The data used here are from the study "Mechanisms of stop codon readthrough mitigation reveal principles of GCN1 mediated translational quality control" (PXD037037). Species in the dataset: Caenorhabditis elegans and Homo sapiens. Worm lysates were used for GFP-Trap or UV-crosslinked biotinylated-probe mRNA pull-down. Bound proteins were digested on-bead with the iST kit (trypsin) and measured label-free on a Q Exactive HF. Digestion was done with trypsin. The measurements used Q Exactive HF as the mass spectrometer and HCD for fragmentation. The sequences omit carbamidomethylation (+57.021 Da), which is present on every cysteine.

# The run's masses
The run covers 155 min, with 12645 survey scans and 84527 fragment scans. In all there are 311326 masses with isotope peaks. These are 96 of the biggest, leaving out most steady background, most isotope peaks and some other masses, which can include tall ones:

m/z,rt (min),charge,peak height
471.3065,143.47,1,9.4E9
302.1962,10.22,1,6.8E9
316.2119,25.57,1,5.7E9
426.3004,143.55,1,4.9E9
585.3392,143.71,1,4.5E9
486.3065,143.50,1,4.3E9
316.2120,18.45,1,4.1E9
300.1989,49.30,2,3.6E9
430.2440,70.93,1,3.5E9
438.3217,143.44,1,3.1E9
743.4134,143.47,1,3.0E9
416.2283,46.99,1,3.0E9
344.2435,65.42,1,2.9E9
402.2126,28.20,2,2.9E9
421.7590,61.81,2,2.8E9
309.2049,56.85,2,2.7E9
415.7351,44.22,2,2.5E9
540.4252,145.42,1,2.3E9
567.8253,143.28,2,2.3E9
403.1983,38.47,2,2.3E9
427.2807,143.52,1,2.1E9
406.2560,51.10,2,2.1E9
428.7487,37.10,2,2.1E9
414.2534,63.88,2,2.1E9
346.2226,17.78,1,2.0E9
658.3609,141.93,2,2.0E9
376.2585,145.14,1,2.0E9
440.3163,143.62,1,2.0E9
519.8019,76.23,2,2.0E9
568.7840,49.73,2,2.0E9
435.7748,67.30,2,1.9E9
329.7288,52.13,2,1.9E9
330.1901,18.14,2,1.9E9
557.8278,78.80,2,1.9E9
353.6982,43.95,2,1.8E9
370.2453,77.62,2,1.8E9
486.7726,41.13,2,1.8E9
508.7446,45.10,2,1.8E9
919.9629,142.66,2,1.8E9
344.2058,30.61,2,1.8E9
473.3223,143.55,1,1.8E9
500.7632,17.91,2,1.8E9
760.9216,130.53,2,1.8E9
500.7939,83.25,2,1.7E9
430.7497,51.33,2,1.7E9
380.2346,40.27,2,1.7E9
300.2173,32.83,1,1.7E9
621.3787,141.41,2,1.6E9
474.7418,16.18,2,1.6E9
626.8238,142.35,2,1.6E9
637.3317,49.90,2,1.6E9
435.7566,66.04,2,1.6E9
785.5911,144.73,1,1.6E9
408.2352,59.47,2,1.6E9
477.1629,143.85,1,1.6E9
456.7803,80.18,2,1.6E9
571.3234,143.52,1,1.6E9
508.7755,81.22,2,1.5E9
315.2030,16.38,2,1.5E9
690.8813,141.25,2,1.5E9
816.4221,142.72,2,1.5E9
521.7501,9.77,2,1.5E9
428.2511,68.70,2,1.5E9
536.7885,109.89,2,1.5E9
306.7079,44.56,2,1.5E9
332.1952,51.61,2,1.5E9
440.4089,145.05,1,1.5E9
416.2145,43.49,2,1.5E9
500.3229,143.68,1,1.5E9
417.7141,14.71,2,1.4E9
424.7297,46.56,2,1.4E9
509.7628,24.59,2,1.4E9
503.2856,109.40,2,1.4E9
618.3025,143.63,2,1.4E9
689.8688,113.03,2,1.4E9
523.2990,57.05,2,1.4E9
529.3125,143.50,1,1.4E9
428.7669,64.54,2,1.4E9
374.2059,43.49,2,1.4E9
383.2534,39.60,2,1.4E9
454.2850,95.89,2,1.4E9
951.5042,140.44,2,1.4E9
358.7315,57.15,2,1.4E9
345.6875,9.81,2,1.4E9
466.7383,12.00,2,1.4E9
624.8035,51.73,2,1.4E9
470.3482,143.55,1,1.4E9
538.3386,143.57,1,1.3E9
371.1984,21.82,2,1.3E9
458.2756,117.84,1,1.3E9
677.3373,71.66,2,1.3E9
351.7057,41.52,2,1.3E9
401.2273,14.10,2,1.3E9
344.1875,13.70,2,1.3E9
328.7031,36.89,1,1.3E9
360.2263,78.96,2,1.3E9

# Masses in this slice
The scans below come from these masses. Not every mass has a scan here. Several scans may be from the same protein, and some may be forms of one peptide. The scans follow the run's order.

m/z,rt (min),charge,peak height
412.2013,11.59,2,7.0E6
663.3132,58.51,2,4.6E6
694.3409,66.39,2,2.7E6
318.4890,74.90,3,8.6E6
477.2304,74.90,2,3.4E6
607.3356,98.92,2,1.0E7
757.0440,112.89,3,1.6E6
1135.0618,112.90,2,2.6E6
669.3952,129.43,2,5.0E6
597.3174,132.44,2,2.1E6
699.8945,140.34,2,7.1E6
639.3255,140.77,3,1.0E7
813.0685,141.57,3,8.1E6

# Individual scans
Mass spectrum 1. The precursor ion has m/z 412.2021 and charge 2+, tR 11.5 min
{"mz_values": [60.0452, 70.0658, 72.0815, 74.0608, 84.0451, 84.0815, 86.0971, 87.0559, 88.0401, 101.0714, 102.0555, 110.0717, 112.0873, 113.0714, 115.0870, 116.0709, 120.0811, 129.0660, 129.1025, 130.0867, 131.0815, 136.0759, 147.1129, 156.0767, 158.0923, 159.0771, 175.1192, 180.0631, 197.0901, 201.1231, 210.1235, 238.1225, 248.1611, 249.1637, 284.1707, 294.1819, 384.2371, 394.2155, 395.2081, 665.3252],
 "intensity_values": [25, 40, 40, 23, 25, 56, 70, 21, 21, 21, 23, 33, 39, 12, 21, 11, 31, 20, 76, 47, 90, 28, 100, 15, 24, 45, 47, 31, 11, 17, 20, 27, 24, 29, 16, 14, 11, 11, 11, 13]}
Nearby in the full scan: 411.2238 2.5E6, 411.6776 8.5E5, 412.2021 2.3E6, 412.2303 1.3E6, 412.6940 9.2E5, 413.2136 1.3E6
Peak annotations:
  147.1129 y1
  294.1819 y2
  665.3252 y5
  159.0771 b2
  129.1025 y1-H2O
  130.0867 y1-NH3
  60.0452 a1
  131.0815 a2
  84.0451 imm(E-H2O)
  84.0815 imm(K-NH3)
  87.0559 imm(N)
  101.0714 imm(Q)
  102.0555 imm(E)
  120.0811 imm(F)
Assignment: SANEQFK
Match probability: 0.80
Next best: none close

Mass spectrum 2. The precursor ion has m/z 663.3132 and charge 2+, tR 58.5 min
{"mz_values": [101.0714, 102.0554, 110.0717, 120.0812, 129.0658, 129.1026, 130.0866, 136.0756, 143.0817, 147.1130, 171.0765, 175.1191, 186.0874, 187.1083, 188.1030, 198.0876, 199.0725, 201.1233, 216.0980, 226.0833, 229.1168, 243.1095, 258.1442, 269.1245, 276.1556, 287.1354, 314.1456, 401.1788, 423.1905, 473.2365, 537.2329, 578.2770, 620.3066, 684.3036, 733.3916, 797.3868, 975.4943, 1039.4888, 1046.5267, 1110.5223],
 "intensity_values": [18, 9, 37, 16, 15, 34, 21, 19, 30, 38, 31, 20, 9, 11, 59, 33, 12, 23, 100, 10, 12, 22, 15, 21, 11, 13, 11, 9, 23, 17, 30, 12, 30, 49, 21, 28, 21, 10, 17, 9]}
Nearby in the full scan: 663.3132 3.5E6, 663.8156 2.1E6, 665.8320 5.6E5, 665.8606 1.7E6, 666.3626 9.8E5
Peak annotations:
  147.1130 y1
  276.1556 y2
  423.1905 y3
  537.2329 y4
  684.3036 y5
  797.3868 y6
  1039.4888 y8
  1110.5223 y9
  216.0980 b2
  287.1354 b3
  401.1788 b4
  129.1026 y1-H2O
  130.0866 y1-NH3
  258.1442 y2-H2O
  473.2365 y4-CH4SO
  620.3066 y5-CH4SO
  733.3916 y6-CH4SO
  975.4943 y8-CH4SO
  1046.5267 y9-CH4SO
  198.0876 b2-H2O
  199.0725 b2-NH3
  269.1245 b3-H2O
  188.1030 a2
  186.0874 int AN
  243.1095 int NQ
  314.1456 int ANQ
  101.0714 imm(Q)
  102.0554 imm(E)
  120.0812 imm(F)
Assignment: NTANQLFNM(ox)EK
Match probability: 0.99
Next best: none close

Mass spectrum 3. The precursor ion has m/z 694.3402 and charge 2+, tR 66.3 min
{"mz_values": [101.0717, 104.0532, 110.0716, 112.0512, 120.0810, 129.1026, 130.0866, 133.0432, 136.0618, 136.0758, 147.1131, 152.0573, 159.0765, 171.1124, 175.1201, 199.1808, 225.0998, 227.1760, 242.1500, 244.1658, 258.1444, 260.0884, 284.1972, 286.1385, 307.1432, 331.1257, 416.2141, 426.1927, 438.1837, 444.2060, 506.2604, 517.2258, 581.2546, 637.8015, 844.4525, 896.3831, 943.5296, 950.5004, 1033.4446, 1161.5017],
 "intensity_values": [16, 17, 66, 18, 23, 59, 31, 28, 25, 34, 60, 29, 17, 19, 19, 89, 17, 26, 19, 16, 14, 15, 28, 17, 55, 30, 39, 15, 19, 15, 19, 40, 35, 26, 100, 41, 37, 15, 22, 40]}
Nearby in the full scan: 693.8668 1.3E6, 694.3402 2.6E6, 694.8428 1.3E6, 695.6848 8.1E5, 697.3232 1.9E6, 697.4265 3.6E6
Peak annotations:
  147.1131 y1
  307.1432 y2
  438.1837 y3
  896.3831 y7
  1033.4446 y8
  517.2258 y8++
  1161.5017 y10
  581.2546 y10++
  637.8015 y11++
  227.1760 b2
  284.1972 b3
  950.5004 b9
  129.1026 y1-H2O
  130.0866 y1-NH3
  199.1808 a2
  171.1124 int IG
  225.0998 int HS
  242.1500 int IGA
  104.0532 imm(M)
  110.0716 imm(H)
  133.0432 imm(C(cam))
Assignment: IIGAHSIEEMCK
Match probability: 0.99
Next best: none close
Looks chimeric with: ASDGIVPLQSGTNK, 2+, precursor 693.87. Ions: b2 159.0765, b4 331.1257, b5 444.2060, y5 506.2604, y8 844.4525

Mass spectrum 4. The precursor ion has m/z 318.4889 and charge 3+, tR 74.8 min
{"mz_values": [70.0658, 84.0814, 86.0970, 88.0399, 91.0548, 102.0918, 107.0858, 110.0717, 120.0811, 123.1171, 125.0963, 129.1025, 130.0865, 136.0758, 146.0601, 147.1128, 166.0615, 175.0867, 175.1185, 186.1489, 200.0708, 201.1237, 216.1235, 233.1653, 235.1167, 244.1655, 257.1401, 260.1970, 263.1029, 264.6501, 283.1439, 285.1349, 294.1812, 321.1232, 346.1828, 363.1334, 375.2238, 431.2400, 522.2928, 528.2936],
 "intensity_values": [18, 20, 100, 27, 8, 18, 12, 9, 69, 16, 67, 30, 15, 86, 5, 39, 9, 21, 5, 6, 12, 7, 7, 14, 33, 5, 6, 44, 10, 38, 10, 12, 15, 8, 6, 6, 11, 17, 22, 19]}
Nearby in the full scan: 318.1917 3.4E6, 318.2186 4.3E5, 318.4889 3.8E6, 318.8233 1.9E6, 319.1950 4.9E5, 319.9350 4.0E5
Peak annotations:
  147.1128 y1
  294.1812 y2
  431.2400 y3
  216.1235 y3++
  528.2936 y4
  264.6501 y4++
  346.1828 y5++
  263.1029 b2
  129.1025 y1-H2O
  130.0865 y1-NH3
  88.0399 a1
  235.1167 int PH
  257.1401 int HF-CO
  285.1349 int HF
  70.0658 imm(P)
  84.0814 imm(K-NH3)
  110.0717 imm(H)
  120.0811 imm(F)
  136.0758 imm(Y)
Assignment: DFYPHFK
Match probability: 0.99
Next best: none close

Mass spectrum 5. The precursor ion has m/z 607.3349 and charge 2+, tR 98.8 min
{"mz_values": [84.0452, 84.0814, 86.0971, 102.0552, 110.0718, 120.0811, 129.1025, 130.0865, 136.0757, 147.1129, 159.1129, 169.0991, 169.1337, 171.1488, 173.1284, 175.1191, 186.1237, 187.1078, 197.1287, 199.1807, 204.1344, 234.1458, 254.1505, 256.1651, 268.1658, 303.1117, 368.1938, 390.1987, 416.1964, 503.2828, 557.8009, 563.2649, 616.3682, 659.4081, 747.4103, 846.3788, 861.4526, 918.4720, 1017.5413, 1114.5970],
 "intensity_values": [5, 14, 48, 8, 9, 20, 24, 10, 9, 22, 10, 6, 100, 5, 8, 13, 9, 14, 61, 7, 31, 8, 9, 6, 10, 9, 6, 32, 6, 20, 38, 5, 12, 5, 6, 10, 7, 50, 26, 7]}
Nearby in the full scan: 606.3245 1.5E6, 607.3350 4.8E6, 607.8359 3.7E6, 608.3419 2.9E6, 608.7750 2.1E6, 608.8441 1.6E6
Peak annotations:
  147.1129 y1
  204.1344 y2
  390.1987 y4
  503.2828 y5
  616.3682 y6
  747.4103 y7
  861.4526 y8
  918.4720 y9
  1017.5413 y10
  1114.5970 y11
  557.8009 y11++
  197.1287 b2
  129.1025 y1-H2O
  130.0865 y1-NH3
  186.1237 y2-H2O
  187.1078 y2-NH3
  169.1337 a2
  254.1505 int PVG
  303.1117 int GNM
  368.1938 int PVGN
  416.1964 int GNML
  84.0452 imm(E-H2O)
  84.0814 imm(K-NH3)
  86.0971 imm(L/I)
  102.0552 imm(E)
Assignment: VPVGNMLLGEGK
Match probability: 0.99
Next best: none close

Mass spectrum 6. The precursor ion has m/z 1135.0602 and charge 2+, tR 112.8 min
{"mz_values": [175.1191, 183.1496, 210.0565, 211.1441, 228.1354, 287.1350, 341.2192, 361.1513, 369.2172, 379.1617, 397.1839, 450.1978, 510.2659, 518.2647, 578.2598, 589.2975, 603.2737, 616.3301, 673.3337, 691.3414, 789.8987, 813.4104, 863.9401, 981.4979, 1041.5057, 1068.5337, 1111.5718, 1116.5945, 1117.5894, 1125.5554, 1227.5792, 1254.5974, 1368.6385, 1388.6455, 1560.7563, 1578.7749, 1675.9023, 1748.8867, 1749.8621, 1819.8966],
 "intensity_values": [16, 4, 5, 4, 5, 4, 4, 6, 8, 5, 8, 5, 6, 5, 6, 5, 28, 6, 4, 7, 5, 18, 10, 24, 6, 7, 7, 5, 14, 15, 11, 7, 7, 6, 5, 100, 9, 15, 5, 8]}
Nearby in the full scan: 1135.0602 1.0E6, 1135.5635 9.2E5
Peak annotations:
  175.1191 y1
  603.2737 y5
  813.4104 y7
  981.4979 y9
  1068.5337 y10
  1125.5554 y11
  1254.5974 y12
  1368.6385 y13
  1578.7749 y15
  789.8987 y15++
  1748.8867 y17
  379.1617 b3
  450.1978 b4
  578.2598 b6
  691.3414 b7
  1560.7563 y15-H2O
  361.1513 b3-H2O
  673.3337 b7-H2O
  183.1496 int LP-CO
  211.1441 int LP
  228.1354 int LN
  287.1350 int SQA
Assignment: YSQAAGLPLNEGSPAPLPSEDR
Match probability: 0.99
Next best: none close

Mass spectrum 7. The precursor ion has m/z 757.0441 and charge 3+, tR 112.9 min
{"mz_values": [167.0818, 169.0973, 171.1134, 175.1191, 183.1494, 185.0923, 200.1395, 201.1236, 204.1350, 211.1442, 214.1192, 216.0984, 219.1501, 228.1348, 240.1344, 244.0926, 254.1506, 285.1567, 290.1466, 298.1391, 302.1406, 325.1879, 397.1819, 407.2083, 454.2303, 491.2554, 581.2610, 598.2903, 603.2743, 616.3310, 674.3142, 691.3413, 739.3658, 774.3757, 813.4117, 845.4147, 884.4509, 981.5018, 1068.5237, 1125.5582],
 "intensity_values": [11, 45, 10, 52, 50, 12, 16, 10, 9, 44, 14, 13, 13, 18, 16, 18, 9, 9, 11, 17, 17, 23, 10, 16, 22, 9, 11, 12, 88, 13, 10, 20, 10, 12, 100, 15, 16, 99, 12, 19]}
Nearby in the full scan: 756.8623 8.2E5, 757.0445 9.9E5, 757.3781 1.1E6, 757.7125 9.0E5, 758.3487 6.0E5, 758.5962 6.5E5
Same neutral mass as scan 6, at another charge and at about the same time. Recurring here: scan 6's b7, y1, y5, y7, y9 and y11.
Peak annotations:
  175.1191 y1
  290.1466 y2
  603.2743 y5
  302.1406 y5++
  813.4117 y7
  407.2083 y7++
  884.4509 y8
  981.5018 y9
  491.2554 y9++
  1125.5582 y11
  691.3413 b7
  674.3142 b7-NH3
  167.0818 int SP-H2O
  169.0973 int PA
  171.1134 int GL
  183.1494 int LP-CO
  185.0923 int SP
  200.1395 int LN-CO
  211.1442 int LP
  216.0984 int SQ
  228.1348 int LN
  244.0926 int NE
  325.1879 int PLN
  454.2303 int PLNE
Assignment: YSQAAGLPLNEGSPAPLPSEDR
Match probability: 0.90
Next best: none close

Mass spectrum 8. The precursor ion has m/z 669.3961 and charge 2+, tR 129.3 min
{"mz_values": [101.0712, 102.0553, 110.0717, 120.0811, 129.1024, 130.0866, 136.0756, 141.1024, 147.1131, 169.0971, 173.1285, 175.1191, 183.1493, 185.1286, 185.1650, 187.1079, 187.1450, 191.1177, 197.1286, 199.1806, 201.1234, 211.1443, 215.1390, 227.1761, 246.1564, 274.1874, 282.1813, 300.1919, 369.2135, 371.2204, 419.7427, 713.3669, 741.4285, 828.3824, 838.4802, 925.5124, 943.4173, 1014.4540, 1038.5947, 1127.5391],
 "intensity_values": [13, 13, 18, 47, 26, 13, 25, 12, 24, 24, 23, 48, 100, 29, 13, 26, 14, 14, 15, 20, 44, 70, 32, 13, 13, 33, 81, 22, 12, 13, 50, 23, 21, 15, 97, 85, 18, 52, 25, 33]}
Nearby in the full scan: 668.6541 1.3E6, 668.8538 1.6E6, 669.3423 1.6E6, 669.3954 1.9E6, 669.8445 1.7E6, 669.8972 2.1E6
Peak annotations:
  175.1191 y1
  741.4285 y6
  371.2204 y6++
  838.4802 y7
  419.7427 y7++
  925.5124 y8
  1038.5947 y9
  187.1079 b2
  300.1919 b3
  169.0971 b2-H2O
  282.1813 b3-H2O
  101.0712 imm(Q)
  102.0553 imm(E)
Assignment: VSLLSPPQVLER
Match probability: 0.99
Next best: none close

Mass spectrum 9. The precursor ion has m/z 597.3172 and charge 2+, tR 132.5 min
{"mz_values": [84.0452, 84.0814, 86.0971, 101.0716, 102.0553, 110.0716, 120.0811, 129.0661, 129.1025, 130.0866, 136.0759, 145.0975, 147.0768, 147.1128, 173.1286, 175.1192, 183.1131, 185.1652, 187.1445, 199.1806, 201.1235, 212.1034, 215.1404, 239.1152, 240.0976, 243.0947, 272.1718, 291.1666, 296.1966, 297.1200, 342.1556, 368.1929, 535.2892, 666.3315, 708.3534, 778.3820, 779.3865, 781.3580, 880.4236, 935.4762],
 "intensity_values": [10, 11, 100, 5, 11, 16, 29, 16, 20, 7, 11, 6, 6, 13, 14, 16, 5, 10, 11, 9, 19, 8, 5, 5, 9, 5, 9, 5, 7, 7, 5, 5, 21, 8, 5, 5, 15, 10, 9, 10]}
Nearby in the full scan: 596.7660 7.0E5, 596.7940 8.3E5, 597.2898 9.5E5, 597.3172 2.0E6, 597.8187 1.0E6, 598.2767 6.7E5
Peak annotations:
  147.1128 y1
  291.1666 y3
  535.2892 y5
  666.3315 y6
  781.3580 y7
  880.4236 y8
  201.1235 b2
  129.1025 y1-H2O
  130.0866 y1-NH3
  183.1131 b2-H2O
  296.1966 b3-H2O
  173.1286 a2
  84.0814 imm(K-NH3)
  86.0971 imm(L/I)
  120.0811 imm(F)
Assignment: ISLVDMPFGSK
Match probability: 0.99
Next best: none close

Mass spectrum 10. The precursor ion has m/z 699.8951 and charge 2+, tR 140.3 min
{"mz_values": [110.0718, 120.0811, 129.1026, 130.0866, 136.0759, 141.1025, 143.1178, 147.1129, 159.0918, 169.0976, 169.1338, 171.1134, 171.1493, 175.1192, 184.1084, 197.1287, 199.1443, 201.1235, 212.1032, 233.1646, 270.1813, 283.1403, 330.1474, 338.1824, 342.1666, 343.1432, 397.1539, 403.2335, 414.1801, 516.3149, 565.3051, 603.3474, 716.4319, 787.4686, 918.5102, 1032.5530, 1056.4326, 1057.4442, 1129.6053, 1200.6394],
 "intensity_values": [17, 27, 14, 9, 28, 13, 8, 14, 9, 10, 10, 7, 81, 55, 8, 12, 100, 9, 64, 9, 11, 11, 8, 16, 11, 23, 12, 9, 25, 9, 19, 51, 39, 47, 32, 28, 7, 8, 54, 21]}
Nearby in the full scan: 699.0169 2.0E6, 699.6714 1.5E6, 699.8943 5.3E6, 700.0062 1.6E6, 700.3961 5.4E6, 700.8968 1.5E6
Peak annotations:
  175.1192 y1
  403.2335 y3
  516.3149 y4
  603.3474 y5
  716.4319 y6
  787.4686 y7
  918.5102 y8
  1032.5530 y9
  1129.6053 y10
  565.3051 y10++
  1200.6394 y11
  199.1443 b2
  270.1813 b3
  171.1493 a2
  141.1025 int AP-CO
  143.1178 int VA-CO
  169.0976 int AP
  171.1134 int VA
  184.1084 int PN-CO
  201.1235 int IS
  212.1032 int PN
  283.1403 int APN
  343.1432 int PNM
  414.1801 int APNM
Assignment: VVAPNMAISILDR
Match probability: 0.99
Next best: none close

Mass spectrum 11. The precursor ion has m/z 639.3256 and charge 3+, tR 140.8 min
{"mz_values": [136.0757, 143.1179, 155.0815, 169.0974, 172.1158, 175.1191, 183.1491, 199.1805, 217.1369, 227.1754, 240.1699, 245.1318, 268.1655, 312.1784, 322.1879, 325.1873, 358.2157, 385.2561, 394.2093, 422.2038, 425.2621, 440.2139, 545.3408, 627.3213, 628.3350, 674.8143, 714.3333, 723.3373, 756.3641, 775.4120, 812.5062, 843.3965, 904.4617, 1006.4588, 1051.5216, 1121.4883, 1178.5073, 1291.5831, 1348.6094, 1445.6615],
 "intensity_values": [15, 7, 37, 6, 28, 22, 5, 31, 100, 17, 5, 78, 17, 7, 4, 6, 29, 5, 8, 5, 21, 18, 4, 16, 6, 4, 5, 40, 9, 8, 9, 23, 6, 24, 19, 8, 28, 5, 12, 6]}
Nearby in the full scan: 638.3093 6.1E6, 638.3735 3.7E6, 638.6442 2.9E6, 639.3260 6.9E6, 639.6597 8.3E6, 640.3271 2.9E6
Peak annotations:
  175.1191 y1
  312.1784 y2
  425.2621 y3
  627.3213 y5
  756.3641 y6
  843.3965 y7
  422.2038 y7++
  1006.4588 y8
  1121.4883 y9
  1178.5073 y10
  1291.5831 y11
  1348.6094 y12
  674.8143 y12++
  1445.6615 y13
  723.3373 y13++
  245.1318 b2
  358.2157 b3
  714.3333 y13-H2O++
  217.1369 a2
  155.0815 int PG
  199.1805 int IL-CO
  227.1754 int IL
  268.1655 int LPG
  325.1873 int PGLG
  440.2139 int PGLGD
  136.0757 imm(Y)
Assignment: MILLPGLGDYSESDLHR
Match probability: 0.99
Next best: none close

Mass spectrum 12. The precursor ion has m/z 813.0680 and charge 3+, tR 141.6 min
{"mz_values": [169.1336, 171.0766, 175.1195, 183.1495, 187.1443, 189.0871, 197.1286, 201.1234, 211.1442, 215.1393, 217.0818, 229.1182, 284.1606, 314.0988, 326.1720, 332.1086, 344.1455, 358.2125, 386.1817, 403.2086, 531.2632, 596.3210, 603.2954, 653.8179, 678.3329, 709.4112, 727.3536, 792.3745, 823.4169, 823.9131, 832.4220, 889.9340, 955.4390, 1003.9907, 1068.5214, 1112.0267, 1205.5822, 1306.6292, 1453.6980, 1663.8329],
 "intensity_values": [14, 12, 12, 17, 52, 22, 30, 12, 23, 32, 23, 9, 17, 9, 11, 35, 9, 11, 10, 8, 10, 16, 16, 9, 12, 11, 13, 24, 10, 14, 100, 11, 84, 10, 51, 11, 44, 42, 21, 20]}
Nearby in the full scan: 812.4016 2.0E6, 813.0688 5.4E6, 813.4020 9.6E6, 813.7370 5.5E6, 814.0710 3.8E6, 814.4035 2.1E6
Peak annotations:
  175.1195 y1
  403.2086 y3
  531.2632 y4
  678.3329 y5
  792.3745 y6
  955.4390 y7
  1068.5214 y8
  1205.5822 y9
  603.2954 y9++
  1306.6292 y10
  653.8179 y10++
  1453.6980 y11
  727.3536 y11++
  1663.8329 y13
  832.4220 y13++
  889.9340 y14++
  1003.9907 y16++
  1112.0267 y18++
  215.1393 b2
  823.4169 b14++
  386.1817 y3-NH3
  823.9131 y13-NH3++
  197.1286 b2-H2O
  284.1606 b3-H2O
  187.1443 a2
  171.0766 int TS-H2O
  183.1495 int PL-CO
  189.0871 int TS
  201.1234 int DL-CO
  211.1442 int PL
  217.0818 int SE
  229.1182 int DL
  314.0988 int SED-H2O
  326.1720 int LDP
  332.1086 int SED
  344.1455 int DLD
  358.2125 int PLF
  596.3210 int PLFTH
Assignment: LTSEDLDPLFTHIYNFQNNR
Match probability: 0.99
Next best: none close

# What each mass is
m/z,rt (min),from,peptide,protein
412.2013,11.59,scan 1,SANEQFK (uncertain),"copz-1, if the peptide is right"
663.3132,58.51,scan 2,NTANQLFNM(ox)EK,gldi-5
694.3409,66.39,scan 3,IIGAHSIEEMCK,T25B9.9
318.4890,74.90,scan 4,DFYPHFK,acds-10
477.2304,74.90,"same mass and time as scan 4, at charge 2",DFYPHFK,acds-10
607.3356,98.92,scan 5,VPVGNMLLGEGK,acds-10
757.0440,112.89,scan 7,YSQAAGLPLNEGSPAPLPSEDR,mrpl-12
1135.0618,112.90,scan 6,YSQAAGLPLNEGSPAPLPSEDR,mrpl-12
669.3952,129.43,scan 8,VSLLSPPQVLER,a variant or close relative of mct-6
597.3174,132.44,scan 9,ISLVDMPFGSK,lim-9
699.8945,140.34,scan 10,VVAPNMAISILDR,acds-10
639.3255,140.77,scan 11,MILLPGLGDYSESDLHR,acds-10
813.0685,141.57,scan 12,LTSEDLDPLFTHIYNFQNNR,acds-10

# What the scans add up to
- Scans 4, 5, 10, 11 and 12: 5 peptides of Acyl-CoA dehydrogenase family member 11 (acds-10, O01590). These scans cover residues 44-50, 57-76, 470-486, 820-831 and 924-936 of its 985 residues.